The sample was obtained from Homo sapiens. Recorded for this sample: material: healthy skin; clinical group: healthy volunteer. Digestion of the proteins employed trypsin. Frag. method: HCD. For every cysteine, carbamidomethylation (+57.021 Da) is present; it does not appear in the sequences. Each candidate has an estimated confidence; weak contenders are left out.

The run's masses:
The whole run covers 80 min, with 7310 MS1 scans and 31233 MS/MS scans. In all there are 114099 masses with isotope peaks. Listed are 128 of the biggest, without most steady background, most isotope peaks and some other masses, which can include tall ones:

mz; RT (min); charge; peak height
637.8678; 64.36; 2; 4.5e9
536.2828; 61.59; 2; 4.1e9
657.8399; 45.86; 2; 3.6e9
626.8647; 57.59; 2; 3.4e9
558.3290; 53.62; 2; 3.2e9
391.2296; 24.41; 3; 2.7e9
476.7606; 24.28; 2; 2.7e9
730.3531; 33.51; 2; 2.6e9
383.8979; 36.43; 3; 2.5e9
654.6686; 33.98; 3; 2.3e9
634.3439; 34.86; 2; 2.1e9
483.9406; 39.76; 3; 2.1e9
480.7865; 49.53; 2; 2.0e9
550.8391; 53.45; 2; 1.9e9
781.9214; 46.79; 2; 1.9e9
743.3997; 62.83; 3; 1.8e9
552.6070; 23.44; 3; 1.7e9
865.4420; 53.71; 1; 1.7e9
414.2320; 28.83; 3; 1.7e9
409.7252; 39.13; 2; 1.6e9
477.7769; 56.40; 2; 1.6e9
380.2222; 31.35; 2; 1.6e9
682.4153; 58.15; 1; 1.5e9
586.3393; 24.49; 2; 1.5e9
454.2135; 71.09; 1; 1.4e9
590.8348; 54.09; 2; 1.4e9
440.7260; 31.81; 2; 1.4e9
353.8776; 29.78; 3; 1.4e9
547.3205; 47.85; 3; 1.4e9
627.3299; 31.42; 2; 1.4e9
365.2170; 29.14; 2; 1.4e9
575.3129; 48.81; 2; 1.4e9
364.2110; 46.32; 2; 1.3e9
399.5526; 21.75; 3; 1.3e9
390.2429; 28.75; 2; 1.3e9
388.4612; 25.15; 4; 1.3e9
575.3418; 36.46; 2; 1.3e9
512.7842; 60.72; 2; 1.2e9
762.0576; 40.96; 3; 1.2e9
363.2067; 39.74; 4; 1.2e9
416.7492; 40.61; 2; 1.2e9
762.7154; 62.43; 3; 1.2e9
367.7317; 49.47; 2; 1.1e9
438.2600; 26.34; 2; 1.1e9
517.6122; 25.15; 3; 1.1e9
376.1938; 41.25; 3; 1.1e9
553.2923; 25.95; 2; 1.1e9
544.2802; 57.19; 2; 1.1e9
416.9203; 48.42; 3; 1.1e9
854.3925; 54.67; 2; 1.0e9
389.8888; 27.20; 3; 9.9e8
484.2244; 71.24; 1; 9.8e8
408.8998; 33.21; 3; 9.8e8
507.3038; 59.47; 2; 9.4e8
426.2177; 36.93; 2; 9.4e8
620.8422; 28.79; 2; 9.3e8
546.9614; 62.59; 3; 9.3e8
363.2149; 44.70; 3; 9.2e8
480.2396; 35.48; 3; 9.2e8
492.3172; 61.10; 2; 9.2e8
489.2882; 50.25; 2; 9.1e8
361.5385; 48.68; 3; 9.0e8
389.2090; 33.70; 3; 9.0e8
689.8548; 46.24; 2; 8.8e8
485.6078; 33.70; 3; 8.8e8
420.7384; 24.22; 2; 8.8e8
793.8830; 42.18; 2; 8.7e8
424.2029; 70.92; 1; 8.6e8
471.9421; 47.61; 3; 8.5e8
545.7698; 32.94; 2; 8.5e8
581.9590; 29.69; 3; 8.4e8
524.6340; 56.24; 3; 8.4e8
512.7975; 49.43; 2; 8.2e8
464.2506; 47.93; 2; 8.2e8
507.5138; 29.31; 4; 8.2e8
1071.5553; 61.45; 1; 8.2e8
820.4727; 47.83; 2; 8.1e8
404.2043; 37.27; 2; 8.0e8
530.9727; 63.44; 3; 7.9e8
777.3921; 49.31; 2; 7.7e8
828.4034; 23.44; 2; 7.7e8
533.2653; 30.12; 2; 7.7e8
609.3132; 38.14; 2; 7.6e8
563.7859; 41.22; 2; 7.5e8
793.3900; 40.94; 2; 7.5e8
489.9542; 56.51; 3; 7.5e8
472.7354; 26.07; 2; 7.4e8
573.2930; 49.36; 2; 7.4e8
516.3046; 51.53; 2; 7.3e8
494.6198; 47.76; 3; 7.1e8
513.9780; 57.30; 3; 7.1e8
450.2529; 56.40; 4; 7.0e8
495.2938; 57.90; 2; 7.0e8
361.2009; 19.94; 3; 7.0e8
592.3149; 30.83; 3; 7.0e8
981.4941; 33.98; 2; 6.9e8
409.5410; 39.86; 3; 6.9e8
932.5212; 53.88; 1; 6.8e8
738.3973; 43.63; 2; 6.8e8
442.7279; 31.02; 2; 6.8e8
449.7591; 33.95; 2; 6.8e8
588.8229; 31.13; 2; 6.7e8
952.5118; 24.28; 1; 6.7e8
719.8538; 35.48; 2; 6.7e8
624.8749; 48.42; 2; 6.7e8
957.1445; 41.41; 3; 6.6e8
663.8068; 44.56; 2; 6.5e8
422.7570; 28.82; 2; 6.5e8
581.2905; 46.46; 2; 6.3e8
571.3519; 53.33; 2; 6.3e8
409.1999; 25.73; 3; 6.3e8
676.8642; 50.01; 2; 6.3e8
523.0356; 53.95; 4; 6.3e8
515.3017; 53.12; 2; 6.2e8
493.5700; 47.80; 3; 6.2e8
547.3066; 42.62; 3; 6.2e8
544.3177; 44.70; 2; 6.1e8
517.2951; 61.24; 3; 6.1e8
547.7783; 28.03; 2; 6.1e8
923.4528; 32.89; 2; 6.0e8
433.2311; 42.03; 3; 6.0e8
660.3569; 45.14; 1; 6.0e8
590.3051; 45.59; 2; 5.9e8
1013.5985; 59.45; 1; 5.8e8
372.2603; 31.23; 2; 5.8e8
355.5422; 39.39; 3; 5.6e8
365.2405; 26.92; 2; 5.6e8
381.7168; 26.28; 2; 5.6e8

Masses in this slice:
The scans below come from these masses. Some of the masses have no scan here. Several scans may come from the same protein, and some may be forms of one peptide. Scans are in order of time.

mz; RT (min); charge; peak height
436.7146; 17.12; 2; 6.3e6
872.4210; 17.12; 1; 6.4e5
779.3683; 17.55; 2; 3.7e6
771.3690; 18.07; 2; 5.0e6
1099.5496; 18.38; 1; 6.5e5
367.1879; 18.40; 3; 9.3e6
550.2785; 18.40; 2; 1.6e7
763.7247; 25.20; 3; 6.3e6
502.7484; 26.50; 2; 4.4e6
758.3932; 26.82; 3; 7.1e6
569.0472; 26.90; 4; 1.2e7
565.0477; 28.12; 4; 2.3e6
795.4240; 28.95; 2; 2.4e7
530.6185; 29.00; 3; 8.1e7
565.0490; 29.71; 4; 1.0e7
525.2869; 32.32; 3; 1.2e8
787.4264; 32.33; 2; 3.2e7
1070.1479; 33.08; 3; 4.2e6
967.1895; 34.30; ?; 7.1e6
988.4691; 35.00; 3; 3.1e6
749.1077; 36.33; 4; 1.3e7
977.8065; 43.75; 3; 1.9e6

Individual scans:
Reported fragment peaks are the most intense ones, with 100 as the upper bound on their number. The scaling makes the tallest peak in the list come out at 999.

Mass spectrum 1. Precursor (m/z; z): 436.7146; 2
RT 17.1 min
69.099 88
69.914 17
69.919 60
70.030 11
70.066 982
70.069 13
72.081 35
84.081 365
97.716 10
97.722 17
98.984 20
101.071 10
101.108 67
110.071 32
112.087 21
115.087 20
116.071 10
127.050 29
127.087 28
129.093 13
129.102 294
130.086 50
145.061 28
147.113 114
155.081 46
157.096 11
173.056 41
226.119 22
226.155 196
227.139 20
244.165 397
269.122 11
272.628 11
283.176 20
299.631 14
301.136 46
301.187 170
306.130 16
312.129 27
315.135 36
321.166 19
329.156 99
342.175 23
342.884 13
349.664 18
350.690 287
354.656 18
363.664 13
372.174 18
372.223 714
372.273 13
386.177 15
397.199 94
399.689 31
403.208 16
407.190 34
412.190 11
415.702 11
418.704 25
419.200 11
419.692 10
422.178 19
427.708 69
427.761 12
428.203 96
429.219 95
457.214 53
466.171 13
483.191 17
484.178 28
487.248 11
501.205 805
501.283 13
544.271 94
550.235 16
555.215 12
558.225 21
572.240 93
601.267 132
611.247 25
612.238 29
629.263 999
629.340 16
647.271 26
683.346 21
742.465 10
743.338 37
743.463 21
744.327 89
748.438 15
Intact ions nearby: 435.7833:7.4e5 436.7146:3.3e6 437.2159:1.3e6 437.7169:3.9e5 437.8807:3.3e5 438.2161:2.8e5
Interpreted peaks:
y1	147.11
y2	244.17
y3	301.19
y4	372.22
y5	487.25
y6	544.27
y7++	350.69
b2	173.06
b3	329.16
b4	386.18
b5	501.21
b6	572.24
b7	629.26
b7++	315.14
b8++	363.66
y1-H2O	129.10
y1-NH3	130.09
y2-H2O	226.16
y2-NH3	227.14
y3-H2O	283.18
y7-NH3	683.35
y7-NH3++	342.18
y8-NH3++	399.69
b3-NH3	312.13
b5-H2O	483.19
b5-NH3	484.18
b6-NH3	555.22
b7-H2O	611.25
b7-NH3	612.24
b7-H2O++	306.13
b8-H2O++	354.66
a2	145.06
a7	601.27
prec-H2O++	427.71
prec-NH3++	428.20
int. GP-CO	127.09
int. GP	155.08
int. AGP	226.12
imm(P)	70.07
imm(K-NH3)	84.08
imm(K)	101.11
imm(R-NH3)	112.09
Possible peptides:
1. GDRGDAGPK [99%]
Source protein: Collagen alpha-1(I) chain (COL1A1, P02452)

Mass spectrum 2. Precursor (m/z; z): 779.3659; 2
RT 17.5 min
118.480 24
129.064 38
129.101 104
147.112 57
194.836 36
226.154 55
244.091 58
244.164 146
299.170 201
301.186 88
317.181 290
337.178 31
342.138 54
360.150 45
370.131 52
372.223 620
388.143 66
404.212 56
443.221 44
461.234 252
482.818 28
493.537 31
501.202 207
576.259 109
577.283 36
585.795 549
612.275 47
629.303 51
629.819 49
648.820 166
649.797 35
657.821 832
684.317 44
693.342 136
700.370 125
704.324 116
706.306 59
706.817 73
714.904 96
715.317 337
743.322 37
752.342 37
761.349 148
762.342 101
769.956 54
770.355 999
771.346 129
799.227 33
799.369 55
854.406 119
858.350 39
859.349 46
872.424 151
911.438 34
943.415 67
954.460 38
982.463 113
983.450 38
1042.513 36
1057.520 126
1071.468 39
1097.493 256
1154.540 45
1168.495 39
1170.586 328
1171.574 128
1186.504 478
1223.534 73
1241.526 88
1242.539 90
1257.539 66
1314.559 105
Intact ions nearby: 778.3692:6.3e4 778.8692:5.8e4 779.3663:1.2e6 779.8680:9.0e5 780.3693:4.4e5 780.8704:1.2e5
Against scan 1, the neutral mass is about 685.30 Da heavier. Recurring here: that scan's b5 and y1. Shifted by that mass, divided by the ion's charge: that scan's b8++ to 706.31 (b16++ here), y4 to 1057.52 (y12 here), y7++ to 693.34 (y15++ here).
Interpreted peaks:
y1	147.11
y3	317.18
y4	404.21
y5	461.23
y6	576.26
y8	704.32
y12	1057.52
y15++	693.34
b5	501.20
b9	854.41
b10	911.44
b11	982.46
b12	1097.49
b16++	706.31
y1-H2O	129.10
y3-H2O	299.17
y5-H2O	443.22
b14-H2O	1223.53
b14-H2O++	612.28
prec-H2O++	770.36
int. GDA	244.09
Possible peptides:
1. GDRGDAGPKGADGSP[Oxidation]GK [75%]
Source protein: Collagen alpha-1(I) chain (COL1A1, P02452), if the peptide is right

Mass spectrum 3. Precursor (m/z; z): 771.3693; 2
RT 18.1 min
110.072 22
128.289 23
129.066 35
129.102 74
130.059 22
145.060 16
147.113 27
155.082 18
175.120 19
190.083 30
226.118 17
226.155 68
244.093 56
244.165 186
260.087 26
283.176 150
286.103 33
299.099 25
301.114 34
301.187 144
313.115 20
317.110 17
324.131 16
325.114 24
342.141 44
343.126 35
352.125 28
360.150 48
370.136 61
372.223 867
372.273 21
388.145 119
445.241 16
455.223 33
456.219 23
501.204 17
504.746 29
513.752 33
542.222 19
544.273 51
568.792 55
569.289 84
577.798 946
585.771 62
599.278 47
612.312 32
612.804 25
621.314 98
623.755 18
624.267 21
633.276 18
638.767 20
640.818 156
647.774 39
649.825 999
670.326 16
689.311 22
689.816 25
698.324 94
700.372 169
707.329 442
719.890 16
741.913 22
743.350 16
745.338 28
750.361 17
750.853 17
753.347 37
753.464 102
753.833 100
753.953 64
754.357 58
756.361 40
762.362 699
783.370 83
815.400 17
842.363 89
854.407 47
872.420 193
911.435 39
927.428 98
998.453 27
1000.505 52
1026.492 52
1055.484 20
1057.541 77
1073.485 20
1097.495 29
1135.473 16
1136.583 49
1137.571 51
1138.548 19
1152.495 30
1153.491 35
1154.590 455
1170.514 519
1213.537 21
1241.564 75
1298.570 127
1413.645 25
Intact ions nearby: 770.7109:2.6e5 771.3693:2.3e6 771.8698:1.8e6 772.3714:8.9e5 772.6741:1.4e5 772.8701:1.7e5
Interpreted peaks:
y1	147.11
y2	244.17
y3	301.19
y5	445.24
b5	501.20
b9	854.41
b10	911.44
b10++	456.22
b12	1097.50
b14	1241.56
b15	1298.57
b16++	698.32
y1-H2O	129.10
y2-H2O	226.16
y3-H2O	283.18
y13-H2O	1138.55
b16-H2O++	689.31
a2	145.06
prec-H2O++	762.36
b16-H2O++ isotope	689.82
Possible peptides:
1. GDRGDAGPKGADGSGPK [45%]
2. GDRGDAGPKGADGSPGK [30%]
The order of two neighbouring residues is in doubt.

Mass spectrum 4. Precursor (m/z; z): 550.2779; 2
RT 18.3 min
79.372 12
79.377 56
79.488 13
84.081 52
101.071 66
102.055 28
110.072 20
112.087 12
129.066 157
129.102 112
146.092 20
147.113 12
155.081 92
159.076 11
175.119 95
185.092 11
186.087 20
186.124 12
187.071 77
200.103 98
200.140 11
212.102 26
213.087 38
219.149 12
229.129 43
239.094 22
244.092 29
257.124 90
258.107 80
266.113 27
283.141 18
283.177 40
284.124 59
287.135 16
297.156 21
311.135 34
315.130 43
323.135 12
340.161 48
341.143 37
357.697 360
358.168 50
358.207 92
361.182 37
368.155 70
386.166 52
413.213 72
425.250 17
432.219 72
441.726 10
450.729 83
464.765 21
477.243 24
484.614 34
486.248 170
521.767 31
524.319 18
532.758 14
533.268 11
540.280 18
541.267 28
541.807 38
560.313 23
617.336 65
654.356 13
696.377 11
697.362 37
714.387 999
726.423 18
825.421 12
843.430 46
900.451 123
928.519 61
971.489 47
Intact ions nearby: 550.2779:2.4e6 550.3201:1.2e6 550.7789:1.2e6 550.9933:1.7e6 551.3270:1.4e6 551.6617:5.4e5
Interpreted peaks:
y1	175.12
y3	361.18
y4	432.22
y5	560.31
y6	617.34
y7	714.39
y7++	357.70
y8	843.43
y9	900.45
y9++	450.73
y10	971.49
y10++	486.25
y11++	521.77
b2	129.07
b3	200.10
b4	257.12
b5	386.17
y2-NH3	287.14
y7-H2O	696.38
y7-NH3	697.36
y8-H2O	825.42
y8-H2O++	413.21
y9-H2O++	441.73
y10-H2O++	477.24
b5-H2O	368.16
a2	101.07
a4	229.13
a5	358.17
prec-H2O++	541.27
int. PG	155.08
int. GE-CO	159.08
int. GK	186.12
int. GE	187.07
int. KA	200.14
int. AGE	258.11
int. GEP-H2O	266.11
int. PGK	283.18
int. GEP	284.12
int. GEPG	341.14
int. PGKAGE	540.28
imm(K-NH3)	84.08
imm(E)	102.06
imm(R-NH3)	112.09
Possible peptides:
1. GAAGEPGKAGER [99%]
Source protein: Collagen alpha-1(I) chain (COL1A1, P02452)

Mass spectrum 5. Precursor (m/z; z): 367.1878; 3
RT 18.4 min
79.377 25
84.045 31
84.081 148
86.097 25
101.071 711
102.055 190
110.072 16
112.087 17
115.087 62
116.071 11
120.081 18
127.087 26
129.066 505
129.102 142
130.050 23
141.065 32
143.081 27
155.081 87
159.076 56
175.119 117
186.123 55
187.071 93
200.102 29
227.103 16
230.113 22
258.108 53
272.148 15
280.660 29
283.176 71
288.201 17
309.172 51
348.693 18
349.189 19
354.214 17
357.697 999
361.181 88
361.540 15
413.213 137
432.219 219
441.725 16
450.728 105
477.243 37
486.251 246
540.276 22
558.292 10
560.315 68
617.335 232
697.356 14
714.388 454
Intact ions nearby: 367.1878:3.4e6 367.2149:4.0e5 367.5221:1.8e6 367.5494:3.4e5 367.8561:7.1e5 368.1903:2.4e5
Same neutral mass as scan 4, in a different charge state and at about the same time. Shared peaks include that scan's y3, y4, y5, y6, y7, y7++, y9++ and y10++.
Interpreted peaks:
y1	175.12
y3	361.18
y4	432.22
y5	560.32
y5++	280.66
y6	617.34
y6++	309.17
y7	714.39
y7++	357.70
y9++	450.73
y10++	486.25
b2	129.07
b3	200.10
y5-NH3++	272.15
y7-NH3	697.36
y7-H2O++	348.69
y8-H2O++	413.21
y9-H2O++	441.73
y10-H2O++	477.24
a2	101.07
int. AA-CO	115.09
int. PG-CO	127.09
int. AA	143.08
int. PG	155.08
int. GE-CO	159.08
int. GK	186.12
int. GE	187.07
int. EP	227.10
int. AGE	258.11
int. PGK	283.18
int. PGKA	354.21
int. PGKAGE	540.28
imm(E-H2O)	84.05
imm(K-NH3)	84.08
imm(E)	102.06
imm(R-NH3)	112.09
Possible peptides:
1. GAAGEPGKAGER [99%]
Source protein: Collagen alpha-1(I) chain (COL1A1, P02452)

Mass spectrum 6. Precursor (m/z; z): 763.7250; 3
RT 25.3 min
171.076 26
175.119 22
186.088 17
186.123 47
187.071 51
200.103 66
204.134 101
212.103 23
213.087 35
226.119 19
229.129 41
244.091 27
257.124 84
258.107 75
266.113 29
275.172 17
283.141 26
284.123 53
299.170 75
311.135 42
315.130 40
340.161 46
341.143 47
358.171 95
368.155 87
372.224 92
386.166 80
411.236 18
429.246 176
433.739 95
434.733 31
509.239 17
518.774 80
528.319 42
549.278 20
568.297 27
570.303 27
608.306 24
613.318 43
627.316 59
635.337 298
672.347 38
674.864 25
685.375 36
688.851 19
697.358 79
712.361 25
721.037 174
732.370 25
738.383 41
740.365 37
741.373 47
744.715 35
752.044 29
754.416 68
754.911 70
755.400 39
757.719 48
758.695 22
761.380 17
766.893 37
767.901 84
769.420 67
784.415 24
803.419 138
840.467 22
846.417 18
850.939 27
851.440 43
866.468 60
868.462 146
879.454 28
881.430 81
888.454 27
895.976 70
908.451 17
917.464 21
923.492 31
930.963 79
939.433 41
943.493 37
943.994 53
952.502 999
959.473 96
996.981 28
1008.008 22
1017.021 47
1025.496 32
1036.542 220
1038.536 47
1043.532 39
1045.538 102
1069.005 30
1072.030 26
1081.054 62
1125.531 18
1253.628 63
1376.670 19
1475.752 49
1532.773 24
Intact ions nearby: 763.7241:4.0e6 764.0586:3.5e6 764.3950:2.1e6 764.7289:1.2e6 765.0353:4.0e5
Against scan 5, this peptide measures about 1189.61 Da heavier. The peaks in common include scan 5's b3. Shifted by that mass, divided by the ion's charge: that scan's y7++ to 952.50 (y21++ here), y9++ to 1045.54 (y23++ here), y10++ to 1081.05 (y24++ here).
Interpreted peaks:
y2	204.13
y3	275.17
y4	372.22
y5	429.25
y6	528.32
y9	769.42
y10	866.47
y10++	433.74
y11	923.49
y12	1036.54
y12++	518.77
y15++	674.86
y17++	767.90
y18++	803.42
y20++	895.98
y21++	952.50
y22++	1017.02
y23++	1045.54
y23+++	697.36
y24++	1081.05
y24+++	721.04
y25+++	744.72
b3	200.10
b4	257.12
b5	386.17
b14	1253.63
b14++	627.32
b20++	881.43
b21++	930.96
b22++	959.47
b23++	1008.01
b25++	1072.03
y2-H2O	186.12
y21-H2O++	943.49
y21-NH3++	943.99
b5-H2O	368.16
a4	229.13
a5	358.17
prec-H2O+++	757.72
int. P[Oxidation]G	171.08
int. GE	187.07
int. GPA	226.12
int. AGE	258.11
int. GPAG	283.14
int. P[Oxidation]GK	299.17
int. P[Oxidation]GPP[Oxidation]GA	509.24
Possible peptides:
1. GAAGEP[Oxidation]GKAGERGVP[Oxidation]GPP[Oxidation]GAVGPAGK [75%]
Source protein: Collagen alpha-1(I) chain (COL1A1, P02452), if the peptide is right

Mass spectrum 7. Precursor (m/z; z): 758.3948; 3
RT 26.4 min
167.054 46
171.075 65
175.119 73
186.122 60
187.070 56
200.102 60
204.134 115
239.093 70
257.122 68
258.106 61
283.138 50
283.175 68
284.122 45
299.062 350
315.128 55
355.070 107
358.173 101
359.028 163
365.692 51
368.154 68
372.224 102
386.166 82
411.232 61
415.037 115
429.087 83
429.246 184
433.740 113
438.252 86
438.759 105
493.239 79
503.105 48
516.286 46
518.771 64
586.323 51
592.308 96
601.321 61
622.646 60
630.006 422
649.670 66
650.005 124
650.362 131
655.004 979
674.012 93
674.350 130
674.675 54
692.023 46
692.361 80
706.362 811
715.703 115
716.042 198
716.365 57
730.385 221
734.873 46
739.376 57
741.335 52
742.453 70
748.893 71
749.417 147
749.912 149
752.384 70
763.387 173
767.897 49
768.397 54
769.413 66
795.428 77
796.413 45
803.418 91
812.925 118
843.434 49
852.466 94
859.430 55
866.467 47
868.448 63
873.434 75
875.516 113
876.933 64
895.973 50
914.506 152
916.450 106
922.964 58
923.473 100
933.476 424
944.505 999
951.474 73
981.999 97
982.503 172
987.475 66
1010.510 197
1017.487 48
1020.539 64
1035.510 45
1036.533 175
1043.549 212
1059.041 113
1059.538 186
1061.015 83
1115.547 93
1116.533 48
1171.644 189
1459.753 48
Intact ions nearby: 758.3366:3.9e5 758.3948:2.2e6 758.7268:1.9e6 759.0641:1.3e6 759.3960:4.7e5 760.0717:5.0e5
Relative to scan 5, this peptide measures about 1173.62 Da heavier. The peaks in common include scan 5's b3. Shifted by that mass, divided by the ion's charge: that scan's y6++ to 895.97 (y20++ here), y7++ to 944.51 (y21++ here).
Interpreted peaks:
y2	204.13
y4	372.22
y5	429.25
y9	769.41
y10	866.47
y10++	433.74
y12	1036.53
y12++	518.77
y17++	767.90
y18++	803.42
y20++	895.97
y21++	944.51
y23+++	692.02
y24+++	715.70
b3	200.10
b4	257.12
b5	386.17
b9	739.38
b20++	873.43
b21++	922.96
b22++	951.47
b24++	1035.51
y2-H2O	186.12
y16-H2O	1459.75
y16-H2O++	730.39
b5-H2O	368.15
a5	358.17
prec-H2O+++	752.38
int. AGE	258.11
int. GPAG	283.14
int. PGK	283.18
int. GEP	284.12
int. PGKAG	411.23
y23+++ isotope	692.36
y24+++ isotope	716.04
y17++ isotope	768.40
b21++ isotope	923.47
Possible peptides:
1. GAAGEPGKAGERGVP[Oxidation]GPP[Oxidation]GAVGPAGK [70%]
Source protein: Collagen alpha-1(I) chain (COL1A1, P02452), if the peptide is right

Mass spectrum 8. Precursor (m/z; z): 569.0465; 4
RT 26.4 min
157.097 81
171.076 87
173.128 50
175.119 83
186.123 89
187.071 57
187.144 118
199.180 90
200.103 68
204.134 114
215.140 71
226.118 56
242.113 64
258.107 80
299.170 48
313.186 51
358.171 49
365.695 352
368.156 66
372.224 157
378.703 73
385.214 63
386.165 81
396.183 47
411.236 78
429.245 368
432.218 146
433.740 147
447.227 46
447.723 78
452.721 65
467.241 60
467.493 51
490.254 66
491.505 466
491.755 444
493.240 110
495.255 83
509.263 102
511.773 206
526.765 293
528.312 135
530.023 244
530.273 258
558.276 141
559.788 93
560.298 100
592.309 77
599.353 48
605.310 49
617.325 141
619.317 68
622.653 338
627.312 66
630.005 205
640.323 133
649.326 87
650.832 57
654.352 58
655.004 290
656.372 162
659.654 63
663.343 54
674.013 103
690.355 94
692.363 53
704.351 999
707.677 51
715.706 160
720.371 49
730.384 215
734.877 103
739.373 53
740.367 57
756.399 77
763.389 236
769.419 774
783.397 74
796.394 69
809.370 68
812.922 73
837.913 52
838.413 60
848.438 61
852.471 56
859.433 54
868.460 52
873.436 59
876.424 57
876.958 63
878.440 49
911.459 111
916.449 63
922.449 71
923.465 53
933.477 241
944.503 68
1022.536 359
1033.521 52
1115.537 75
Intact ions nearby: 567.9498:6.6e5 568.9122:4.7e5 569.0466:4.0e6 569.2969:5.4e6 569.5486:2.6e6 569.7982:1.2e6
Against scan 4, the neutral mass is about 1173.62 Da heavier. The peaks in common include that scan's b3 and b5. Shifted by that mass, divided by the ion's charge: that scan's y7++ to 944.50 (y21++ here).
Interpreted peaks:
y2	204.13
y4	372.22
y5	429.25
y6	528.31
y7	599.35
y8	656.37
y9	769.42
y9++	385.21
y10++	433.74
y21++	944.50
y21+++	630.01
y24+++	715.71
b3	200.10
b5	386.17
b9	739.37
b10	796.39
b14++	619.32
b16++	704.35
b19++	837.91
b20++	873.44
y2-H2O	186.12
y16-H2O++	730.38
b5-H2O	368.16
a5	358.17
int. GPA	226.12
int. P[Oxidation]GA	242.11
int. AGE	258.11
int. PGKAG	411.24
int. PP[Oxidation]GAVG	495.26
b19++ isotope	838.41
Possible peptides:
1. GAAGEPGKAGERGVP[Oxidation]GPP[Oxidation]GAVGPAGK [65%]
Source protein: Collagen alpha-1(I) chain (COL1A1, P02452), if the peptide is right

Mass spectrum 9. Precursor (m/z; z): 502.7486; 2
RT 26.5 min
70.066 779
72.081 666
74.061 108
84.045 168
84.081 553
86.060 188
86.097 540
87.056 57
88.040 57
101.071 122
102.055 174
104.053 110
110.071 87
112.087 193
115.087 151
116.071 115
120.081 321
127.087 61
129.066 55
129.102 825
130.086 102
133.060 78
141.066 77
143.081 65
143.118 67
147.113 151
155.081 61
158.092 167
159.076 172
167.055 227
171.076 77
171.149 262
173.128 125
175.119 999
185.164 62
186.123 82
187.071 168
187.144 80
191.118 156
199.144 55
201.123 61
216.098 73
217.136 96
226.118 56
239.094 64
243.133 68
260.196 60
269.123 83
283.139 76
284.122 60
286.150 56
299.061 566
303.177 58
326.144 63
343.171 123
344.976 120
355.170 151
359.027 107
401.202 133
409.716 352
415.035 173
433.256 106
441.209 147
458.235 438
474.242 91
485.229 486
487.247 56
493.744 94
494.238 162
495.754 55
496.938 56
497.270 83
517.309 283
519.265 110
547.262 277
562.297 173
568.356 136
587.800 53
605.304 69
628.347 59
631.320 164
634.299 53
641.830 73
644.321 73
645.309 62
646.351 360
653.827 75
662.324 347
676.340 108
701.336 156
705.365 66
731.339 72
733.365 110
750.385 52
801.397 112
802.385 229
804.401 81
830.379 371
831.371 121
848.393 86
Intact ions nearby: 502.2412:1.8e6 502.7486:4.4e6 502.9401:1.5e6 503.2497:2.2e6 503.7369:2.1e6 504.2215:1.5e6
Interpreted peaks:
y1	175.12
y4	458.24
y5	605.30
y6	662.32
y7++	409.72
y8++	474.24
b2	187.07
b3	343.17
b5	547.26
b6	644.32
b7	701.34
b8	830.38
y1-NH3	158.09
y2-H2O	286.15
y4-NH3	441.21
y7-NH3	801.40
y7-NH3++	401.20
b3-NH3	326.14
a2	159.08
a5	519.27
a8	802.39
prec-H2O++	493.74
prec-NH3++	494.24
int. PGE	284.12
imm(P)	70.07
imm(E-H2O)	84.05
imm(E)	102.06
imm(R-NH3)	112.09
imm(F)	120.08
Possible peptides:
1. GERGFPGER [99%]
Source protein: Collagen alpha-1(I) chain (COL1A1, P02452) (or a close relative)

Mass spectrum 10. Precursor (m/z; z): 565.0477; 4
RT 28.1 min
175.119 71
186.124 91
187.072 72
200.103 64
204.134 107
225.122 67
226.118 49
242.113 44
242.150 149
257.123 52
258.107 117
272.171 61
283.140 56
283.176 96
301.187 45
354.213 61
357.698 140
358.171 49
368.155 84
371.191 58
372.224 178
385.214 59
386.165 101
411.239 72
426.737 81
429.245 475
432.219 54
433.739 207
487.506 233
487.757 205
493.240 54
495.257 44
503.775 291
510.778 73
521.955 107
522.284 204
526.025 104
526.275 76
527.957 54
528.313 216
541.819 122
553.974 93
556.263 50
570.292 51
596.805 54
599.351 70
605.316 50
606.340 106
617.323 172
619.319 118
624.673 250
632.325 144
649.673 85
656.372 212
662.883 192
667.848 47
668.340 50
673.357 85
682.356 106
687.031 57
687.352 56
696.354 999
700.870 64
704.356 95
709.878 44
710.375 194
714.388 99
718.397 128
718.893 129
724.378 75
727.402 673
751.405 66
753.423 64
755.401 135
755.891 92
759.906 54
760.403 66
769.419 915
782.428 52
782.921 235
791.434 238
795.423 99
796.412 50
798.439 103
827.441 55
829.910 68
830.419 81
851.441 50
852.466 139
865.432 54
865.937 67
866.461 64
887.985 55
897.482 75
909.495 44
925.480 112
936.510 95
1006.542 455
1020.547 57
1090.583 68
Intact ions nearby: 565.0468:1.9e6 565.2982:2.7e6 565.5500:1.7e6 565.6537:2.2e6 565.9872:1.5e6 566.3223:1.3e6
Against scan 5, this peptide measures about 1157.62 Da heavier. Shared peaks include that scan's b3. Shifted by that mass, divided by the ion's charge: that scan's y6++ to 887.99 (y20++ here), y7++ to 936.51 (y21++ here).
Interpreted peaks:
y2	204.13
y4	372.22
y5	429.25
y6	528.31
y7	599.35
y8	656.37
y9	769.42
y9++	385.21
y10++	433.74
y12	1020.55
y12++	510.78
y17++	759.91
y18++	795.42
y20++	887.99
y21++	936.51
y21+++	624.67
y24+++	710.38
b3	200.10
b4	257.12
b5	386.17
b8	668.34
b14++	619.32
b15++	667.85
b16++	696.35
b19++	829.91
b20++	865.43
b25+++	704.36
y2-H2O	186.12
y4-H2O	354.21
b5-H2O	368.16
b16-H2O++	687.35
a5	358.17
int. GE	187.07
int. GPA	226.12
int. P[Oxidation]GA	242.11
int. AGE	258.11
int. GPAG	283.14
int. PGK	283.18
int. PGPP[Oxidation]GA	493.24
int. PP[Oxidation]GAVG	495.26
y17++ isotope	760.40
b20++ isotope	865.94
Possible peptides:
1. GAAGEPGKAGERGVPGPP[Oxidation]GAVGPAGK [90%]
Source protein: Collagen alpha-1(I) chain (COL1A1, P02452)

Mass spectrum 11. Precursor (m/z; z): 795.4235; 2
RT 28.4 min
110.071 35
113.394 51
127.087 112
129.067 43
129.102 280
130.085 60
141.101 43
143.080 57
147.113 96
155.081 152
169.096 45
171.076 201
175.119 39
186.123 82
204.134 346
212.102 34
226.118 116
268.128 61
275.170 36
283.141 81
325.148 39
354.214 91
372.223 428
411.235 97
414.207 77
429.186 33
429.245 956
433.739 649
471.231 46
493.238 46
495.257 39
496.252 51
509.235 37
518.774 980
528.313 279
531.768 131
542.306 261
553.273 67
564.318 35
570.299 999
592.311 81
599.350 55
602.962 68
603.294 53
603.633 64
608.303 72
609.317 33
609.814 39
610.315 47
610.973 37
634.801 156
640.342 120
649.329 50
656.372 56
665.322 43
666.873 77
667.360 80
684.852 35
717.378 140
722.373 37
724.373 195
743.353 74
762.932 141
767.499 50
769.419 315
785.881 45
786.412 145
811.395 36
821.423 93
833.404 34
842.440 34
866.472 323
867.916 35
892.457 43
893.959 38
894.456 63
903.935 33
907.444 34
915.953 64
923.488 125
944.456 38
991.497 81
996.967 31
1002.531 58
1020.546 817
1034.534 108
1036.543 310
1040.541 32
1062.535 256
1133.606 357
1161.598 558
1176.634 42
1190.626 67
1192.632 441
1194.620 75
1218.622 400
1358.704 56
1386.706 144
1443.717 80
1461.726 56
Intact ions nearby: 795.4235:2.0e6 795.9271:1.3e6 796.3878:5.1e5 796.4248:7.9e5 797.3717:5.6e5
Against scan 10, this peptide measures about 667.33 Da lighter. The peaks in common include that scan's y4, y5, y6, y7, y8, y9, y10++ and y12. Moved by the same mass, divided by the ion's charge: that scan's b19++ to 496.25 (b11++ here), b20++ to 531.77 (b12++ here).
Interpreted peaks:
y1	147.11
y2	204.13
y3	275.17
y4	372.22
y5	429.25
y6	528.31
y7	599.35
y8	656.37
y9	769.42
y10	866.47
y10++	433.74
y11	923.49
y12	1020.55
y14	1176.63
y15++	666.87
b2	129.07
b4	414.21
b5	471.23
b6	570.30
b8	724.37
b9	821.42
b11	991.50
b11++	496.25
b12	1062.54
b12++	531.77
b13	1161.60
b14	1218.62
b14++	609.81
b16	1386.71
b17++	722.37
y1-H2O	129.10
y1-NH3	130.09
y2-H2O	186.12
y4-H2O	354.21
b6-NH3	553.27
b16-H2O++	684.85
a6	542.31
a12	1034.53
a13	1133.61
a14	1190.63
prec-H2O++	786.41
int. PG-CO	127.09
int. PA-CO	141.10
int. P[Oxidation]G-CO	143.08
int. PG	155.08
int. PA	169.10
int. P[Oxidation]G	171.08
int. GPA	226.12
int. GPP[Oxidation]	268.13
int. GPAG	283.14
int. GPP[Oxidation]G	325.15
int. PGPP[Oxidation]GA	493.24
int. PP[Oxidation]GAVG	495.26
b14++ isotope	610.32
Possible peptides:
1. AGERGVPGPP[Oxidation]GAVGPAGK [90%]
Source protein: Collagen alpha-1(I) chain (COL1A1, P02452)

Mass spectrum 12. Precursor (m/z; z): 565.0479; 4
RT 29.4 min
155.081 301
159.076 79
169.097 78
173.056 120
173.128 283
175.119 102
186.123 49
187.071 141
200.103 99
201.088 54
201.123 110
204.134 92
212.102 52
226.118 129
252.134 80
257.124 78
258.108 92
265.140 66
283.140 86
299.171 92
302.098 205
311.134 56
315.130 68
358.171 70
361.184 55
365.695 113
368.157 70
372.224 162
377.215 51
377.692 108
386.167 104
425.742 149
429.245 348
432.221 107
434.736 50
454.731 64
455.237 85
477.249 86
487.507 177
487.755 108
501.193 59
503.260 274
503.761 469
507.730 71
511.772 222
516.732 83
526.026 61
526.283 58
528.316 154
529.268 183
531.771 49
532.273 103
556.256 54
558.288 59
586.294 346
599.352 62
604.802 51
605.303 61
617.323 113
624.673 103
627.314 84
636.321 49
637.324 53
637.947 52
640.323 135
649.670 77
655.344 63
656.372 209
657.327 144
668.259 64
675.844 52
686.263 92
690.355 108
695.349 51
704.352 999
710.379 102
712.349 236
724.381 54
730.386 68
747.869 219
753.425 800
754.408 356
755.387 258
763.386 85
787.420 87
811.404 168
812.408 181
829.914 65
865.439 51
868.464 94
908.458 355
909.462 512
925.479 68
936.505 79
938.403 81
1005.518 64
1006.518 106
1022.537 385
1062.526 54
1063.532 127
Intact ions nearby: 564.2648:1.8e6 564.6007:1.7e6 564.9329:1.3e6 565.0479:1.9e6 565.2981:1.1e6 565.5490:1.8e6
Same precursor as scan 10. A modification may sit on another residue here, which would move the fragments between the two sites. The peaks in common include scan 10's y4, y5, y6, y7, y8, y21++, y21+++ and y24+++.
Interpreted peaks:
y2	204.13
y4	372.22
y5	429.25
y6	528.32
y7	599.35
y8	656.37
y9	753.43
y9++	377.22
y10++	425.74
y18++	787.42
y21++	936.51
y21+++	624.67
y24+++	710.38
b3	200.10
b4	257.12
b5	386.17
b14++	627.31
b15++	675.84
b16++	704.35
b19++	829.91
b20++	865.44
y2-H2O	186.12
b5-H2O	368.16
b16-H2O++	695.35
a5	358.17
int. PGA	226.12
int. PGP	252.13
int. AGE	258.11
int. GPAG	283.14
int. P[Oxidation]GK	299.17
int. PGPPGA	477.25
Possible peptides:
1. GAAGEP[Oxidation]GKAGERGVPGPPGAVGPAGK [70%]
Source protein: Collagen alpha-1(I) chain (COL1A1, P02452), if the peptide is right

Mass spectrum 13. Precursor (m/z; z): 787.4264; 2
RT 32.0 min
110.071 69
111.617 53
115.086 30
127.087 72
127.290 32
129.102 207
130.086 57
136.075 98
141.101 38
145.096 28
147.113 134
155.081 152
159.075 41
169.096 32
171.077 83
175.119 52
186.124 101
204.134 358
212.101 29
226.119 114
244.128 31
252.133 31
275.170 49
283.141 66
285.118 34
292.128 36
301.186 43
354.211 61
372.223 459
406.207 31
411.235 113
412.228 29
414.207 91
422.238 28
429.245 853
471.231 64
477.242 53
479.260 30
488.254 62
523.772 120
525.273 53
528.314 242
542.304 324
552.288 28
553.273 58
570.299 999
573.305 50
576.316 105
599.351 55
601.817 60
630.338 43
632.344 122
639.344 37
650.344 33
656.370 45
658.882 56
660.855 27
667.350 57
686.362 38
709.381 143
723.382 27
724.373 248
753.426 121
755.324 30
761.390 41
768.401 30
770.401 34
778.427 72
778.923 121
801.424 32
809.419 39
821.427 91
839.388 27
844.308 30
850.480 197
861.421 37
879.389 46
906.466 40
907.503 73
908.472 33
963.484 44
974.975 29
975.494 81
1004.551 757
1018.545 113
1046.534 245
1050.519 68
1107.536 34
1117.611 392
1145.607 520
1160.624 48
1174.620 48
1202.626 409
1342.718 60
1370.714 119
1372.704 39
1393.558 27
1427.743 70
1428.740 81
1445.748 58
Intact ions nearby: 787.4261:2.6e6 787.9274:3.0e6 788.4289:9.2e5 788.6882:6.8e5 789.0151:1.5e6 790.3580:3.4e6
Compared with scan 11, this peptide measures about 15.99 Da lighter. The peaks in common include that scan's y1, y2, y3, y4, y5, y6, y7 and y8. Moved by the same mass, divided by the ion's charge: that scan's b11 to 975.49, b11++ to 488.25, b12 to 1046.53, b12++ to 523.77, b13 to 1145.61.
Interpreted peaks:
y1	147.11
y2	204.13
y3	275.17
y4	372.22
y5	429.25
y6	528.31
y7	599.35
y8	656.37
y9	753.43
y10	850.48
y11	907.50
y12	1004.55
b4	414.21
b5	471.23
b6	570.30
b7	667.35
b8	724.37
b9	821.43
b11	975.49
b11++	488.25
b12	1046.53
b12++	523.77
b13	1145.61
b13++	573.31
b14	1202.63
b14++	601.82
b15++	650.34
b16	1370.71
b17	1427.74
y1-H2O	129.10
y1-NH3	130.09
y2-H2O	186.12
y4-H2O	354.21
y8-NH3	639.34
b6-H2O	552.29
b6-NH3	553.27
a6	542.30
a12	1018.55
a13	1117.61
a16	1342.72
prec-H2O++	778.43
int. PG-CO	127.09
int. PA-CO	141.10
int. PG	155.08
int. PA	169.10
int. PGA	226.12
int. PGP	252.13
int. GPAG	283.14
int. PGPPG	406.21
int. PPGAV	422.24
int. PGPPGA	477.24
int. PPGAVG	479.26
prec-H2O++ isotope	778.92
b17 isotope	1428.74
Possible peptides:
1. AGERGVPGPPGAVGPAGK [99%]
Source protein: Collagen alpha-1(I) chain (COL1A1, P02452)

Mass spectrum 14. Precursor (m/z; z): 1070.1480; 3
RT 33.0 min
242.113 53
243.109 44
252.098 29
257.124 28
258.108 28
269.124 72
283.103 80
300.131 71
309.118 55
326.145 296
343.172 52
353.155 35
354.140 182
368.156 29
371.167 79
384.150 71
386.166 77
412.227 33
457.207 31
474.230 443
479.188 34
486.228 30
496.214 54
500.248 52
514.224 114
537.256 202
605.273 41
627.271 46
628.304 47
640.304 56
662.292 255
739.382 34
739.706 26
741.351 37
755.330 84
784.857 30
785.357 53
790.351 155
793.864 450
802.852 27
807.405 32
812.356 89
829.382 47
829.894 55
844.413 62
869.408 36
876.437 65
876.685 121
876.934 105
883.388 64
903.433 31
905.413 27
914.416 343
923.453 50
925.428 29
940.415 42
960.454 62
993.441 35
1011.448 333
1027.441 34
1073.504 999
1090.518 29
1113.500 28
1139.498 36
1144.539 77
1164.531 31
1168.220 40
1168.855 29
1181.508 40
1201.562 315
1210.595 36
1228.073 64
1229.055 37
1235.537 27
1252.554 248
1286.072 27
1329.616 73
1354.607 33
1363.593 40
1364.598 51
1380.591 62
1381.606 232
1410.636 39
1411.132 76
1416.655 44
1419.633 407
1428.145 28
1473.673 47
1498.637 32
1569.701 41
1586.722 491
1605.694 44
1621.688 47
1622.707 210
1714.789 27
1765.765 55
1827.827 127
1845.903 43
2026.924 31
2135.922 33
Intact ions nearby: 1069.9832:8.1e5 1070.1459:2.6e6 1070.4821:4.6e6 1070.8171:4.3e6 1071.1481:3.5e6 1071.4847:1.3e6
Interpreted peaks:
y4	474.23
y5	605.27
y6	662.29
y7	790.35
y8	903.43
y9	960.45
y10	1073.50
y10++	537.26
y11	1144.54
y12	1201.56
y13	1329.62
y14	1416.66
y15	1473.67
y16	1586.72
y16++	793.86
y17++	829.38
y18	1714.79
y19	1827.83
y19++	914.42
y22	2026.92
y27++	1228.07
y31++	1419.63
b3	243.11
b4	300.13
b5	371.17
b17	1381.61
b20	1622.71
b23++	940.42
b26	2135.92
y3-H2O	343.17
y4-NH3	457.21
y16-NH3	1569.70
y16-H2O++	784.86
y16-NH3++	785.36
y19-H2O++	905.41
y31-H2O++	1410.64
y31-NH3++	1411.13
b4-NH3	283.10
b5-H2O	353.16
b5-NH3	354.14
b12-NH3	993.44
b15-H2O	1235.54
b17-H2O	1363.59
b20-NH3	1605.69
b20-H2O++	802.85
int. GAP[Oxidation]	242.11
int. QGA	257.12
int. P[Oxidation]GS	258.11
int. PGN	269.12
int. PGND	384.15
int. P[Oxidation]GSQ	386.17
int. P[Oxidation]GSQGA	514.22
b17-H2O isotope	1364.60
Possible peptides:
1. GANGAPGNDGAKGDAGAP[Oxidation]GAP[Oxidation]GSQGAP[Oxidation]GLQGMP[Oxidation]GER [75%]
Source protein: Collagen alpha-1(I) chain (COL1A1, P02452), if the peptide is right

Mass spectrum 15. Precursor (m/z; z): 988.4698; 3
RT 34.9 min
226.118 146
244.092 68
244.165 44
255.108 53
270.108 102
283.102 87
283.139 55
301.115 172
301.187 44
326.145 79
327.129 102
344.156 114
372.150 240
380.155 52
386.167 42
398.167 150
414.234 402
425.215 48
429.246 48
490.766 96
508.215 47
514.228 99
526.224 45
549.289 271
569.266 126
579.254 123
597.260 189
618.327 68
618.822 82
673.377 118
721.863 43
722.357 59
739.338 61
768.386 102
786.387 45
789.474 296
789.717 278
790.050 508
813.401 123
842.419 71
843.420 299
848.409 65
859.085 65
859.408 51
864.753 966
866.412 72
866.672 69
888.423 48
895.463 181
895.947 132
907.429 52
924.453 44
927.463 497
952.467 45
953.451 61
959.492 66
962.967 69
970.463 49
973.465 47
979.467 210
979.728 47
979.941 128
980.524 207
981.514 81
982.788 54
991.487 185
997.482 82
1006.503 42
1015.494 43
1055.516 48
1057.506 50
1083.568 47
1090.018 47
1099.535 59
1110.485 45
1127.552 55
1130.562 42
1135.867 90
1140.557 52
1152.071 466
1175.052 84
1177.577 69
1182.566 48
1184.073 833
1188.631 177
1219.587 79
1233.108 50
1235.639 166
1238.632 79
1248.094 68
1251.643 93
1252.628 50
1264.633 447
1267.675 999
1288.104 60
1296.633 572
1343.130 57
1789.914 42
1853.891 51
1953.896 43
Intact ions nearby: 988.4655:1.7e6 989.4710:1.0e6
Interpreted peaks:
y2	244.17
y3	301.19
y4	414.23
y13	1238.63
y15++	721.86
y17++	842.42
y19	1853.89
y19++	927.46
y20++	962.97
y21++	991.49
y22++	1055.52
y24++	1127.55
y25++	1184.07
y26++	1219.59
y27++	1248.09
y28++	1296.63
b3	244.09
b4	301.12
b5	372.15
b7	526.22
b8	597.26
b14	1110.49
y19-CH4SO	1789.91
y19-CH4SO++	895.46
y21-CH4SO++	959.49
y23-H2O++	1090.02
y25-CH4SO++	1152.07
y25-H2O++	1175.05
y28-NH3++	1288.10
b4-H2O	283.10
b7-H2O	508.22
b8-H2O	579.25
a5	344.16
a8	569.27
prec-NH3+++	982.79
int. GAP	226.12
int. GAPG	283.14
int. P[Oxidation]GSQ	386.17
int. P[Oxidation]GSQGA	514.23
Possible peptides:
1. GDAGAPGAP[Oxidation]GSQGAP[Oxidation]GLQGM[Oxidation]P[Oxidation]GERGAAGLP[Oxidation]GPK [75%]
Source protein: Collagen alpha-1(I) chain (COL1A1, P02452), if the peptide is right

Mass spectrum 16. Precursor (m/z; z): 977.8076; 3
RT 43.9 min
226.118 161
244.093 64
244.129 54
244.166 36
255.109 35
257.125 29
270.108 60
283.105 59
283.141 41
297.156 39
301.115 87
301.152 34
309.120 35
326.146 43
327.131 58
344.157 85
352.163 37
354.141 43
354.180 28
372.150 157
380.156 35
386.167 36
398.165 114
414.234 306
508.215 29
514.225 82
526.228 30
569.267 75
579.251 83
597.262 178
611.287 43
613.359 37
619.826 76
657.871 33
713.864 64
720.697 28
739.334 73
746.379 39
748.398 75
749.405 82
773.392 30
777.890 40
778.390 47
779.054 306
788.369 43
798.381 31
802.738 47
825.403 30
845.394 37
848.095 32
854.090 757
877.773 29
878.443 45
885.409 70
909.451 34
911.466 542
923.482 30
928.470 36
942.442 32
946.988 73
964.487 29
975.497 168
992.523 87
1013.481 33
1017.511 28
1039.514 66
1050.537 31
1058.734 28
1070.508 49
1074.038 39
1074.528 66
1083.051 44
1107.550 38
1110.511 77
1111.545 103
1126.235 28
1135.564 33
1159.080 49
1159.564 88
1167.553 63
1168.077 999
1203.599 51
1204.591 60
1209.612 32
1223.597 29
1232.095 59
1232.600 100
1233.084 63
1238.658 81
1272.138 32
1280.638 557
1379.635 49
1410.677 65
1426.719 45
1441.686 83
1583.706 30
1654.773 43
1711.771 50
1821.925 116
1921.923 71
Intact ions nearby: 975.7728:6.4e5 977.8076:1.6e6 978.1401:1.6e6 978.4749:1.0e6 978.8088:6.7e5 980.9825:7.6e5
Interpreted peaks:
y2	244.17
y4	414.23
y13	1238.66
y13++	619.83
y15	1426.72
y15++	713.86
y16++	777.89
y19	1821.93
y19++	911.47
y20++	946.99
y21++	975.50
y22++	1039.51
y23++	1083.05
y24++	1111.55
y25++	1168.08
y26++	1203.60
y27++	1232.10
y28++	1280.64
b3	244.09
b4	301.12
b5	372.15
b7	526.23
b8	597.26
y23-H2O++	1074.04
y23-NH3++	1074.53
y25-H2O++	1159.08
y25-NH3++	1159.56
y27-NH3++	1223.60
y28-NH3++	1272.14
b4-H2O	283.11
b5-H2O	354.14
b7-H2O	508.22
b8-H2O	579.25
a5	344.16
a8	569.27
int. GAP	226.12
int. QGA	257.13
int. GAPG	283.14
int. AGAP	297.16
int. QGAP	354.18
int. P[Oxidation]GSQ	386.17
int. P[Oxidation]GSQGA	514.23
y16++ isotope	778.39
y27++ isotope	1232.60
Possible peptides:
1. GDAGAPGAP[Oxidation]GSQGAPGLQGMP[Oxidation]GERGAAGLP[Oxidation]GPK [75%]
Source protein: Collagen alpha-1(I) chain (COL1A1, P02452), if the peptide is right

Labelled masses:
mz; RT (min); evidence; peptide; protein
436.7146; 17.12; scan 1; GDRGDAGPK; COL1A1
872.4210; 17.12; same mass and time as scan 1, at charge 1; GDRGDAGPK; COL1A1
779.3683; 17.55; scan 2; GDRGDAGPKGADGSP[Oxidation]GK (uncertain); COL1A1, if the peptide is right
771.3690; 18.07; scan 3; GDRGDAGPKGADGSGPK (only a guess); -
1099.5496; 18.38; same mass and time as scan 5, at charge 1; GAAGEPGKAGER; COL1A1
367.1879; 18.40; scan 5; GAAGEPGKAGER; COL1A1
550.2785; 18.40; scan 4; GAAGEPGKAGER; COL1A1
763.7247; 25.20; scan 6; GAAGEP[Oxidation]GKAGERGVP[Oxidation]GPP[Oxidation]GAVGPAGK (uncertain); COL1A1, if the peptide is right
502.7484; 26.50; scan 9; GERGFPGER; COL1A1 (or a close relative)
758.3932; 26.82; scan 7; GAAGEPGKAGERGVP[Oxidation]GPP[Oxidation]GAVGPAGK (uncertain); COL1A1, if the peptide is right
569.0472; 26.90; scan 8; GAAGEPGKAGERGVP[Oxidation]GPP[Oxidation]GAVGPAGK (uncertain); COL1A1, if the peptide is right
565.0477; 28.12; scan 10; GAAGEPGKAGERGVPGPP[Oxidation]GAVGPAGK; COL1A1
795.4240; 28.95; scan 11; AGERGVPGPP[Oxidation]GAVGPAGK; COL1A1
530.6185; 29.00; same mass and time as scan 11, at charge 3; AGERGVPGPP[Oxidation]GAVGPAGK; COL1A1
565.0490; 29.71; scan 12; GAAGEP[Oxidation]GKAGERGVPGPPGAVGPAGK (uncertain); COL1A1, if the peptide is right
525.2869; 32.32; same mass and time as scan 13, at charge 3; AGERGVPGPPGAVGPAGK; COL1A1
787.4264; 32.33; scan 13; AGERGVPGPPGAVGPAGK; COL1A1
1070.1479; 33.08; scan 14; GANGAPGNDGAKGDAGAP[Oxidation]GAP[Oxidation]GSQGAP[Oxidation]GLQGMP[Oxidation]GER (uncertain); COL1A1, if the peptide is right
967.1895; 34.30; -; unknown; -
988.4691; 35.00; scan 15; GDAGAPGAP[Oxidation]GSQGAP[Oxidation]GLQGM[Oxidation]P[Oxidation]GERGAAGLP[Oxidation]GPK (uncertain); COL1A1, if the peptide is right
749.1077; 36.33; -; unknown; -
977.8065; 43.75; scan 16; GDAGAPGAP[Oxidation]GSQGAPGLQGMP[Oxidation]GERGAAGLP[Oxidation]GPK (uncertain); COL1A1, if the peptide is right

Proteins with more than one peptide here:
- Scans 1, 4, 5, 9, 10, 11 and 13: 5 peptides of Collagen alpha-1(I) chain (COL1A1, P02452). These scans cover residues 587-612, 677-685 and 743-751 of its 1464 residues. 1 of the peptides could also come from a close relative. Scans 2, 6, 7, 8, 12, 14, 15 and 16 may belong here too.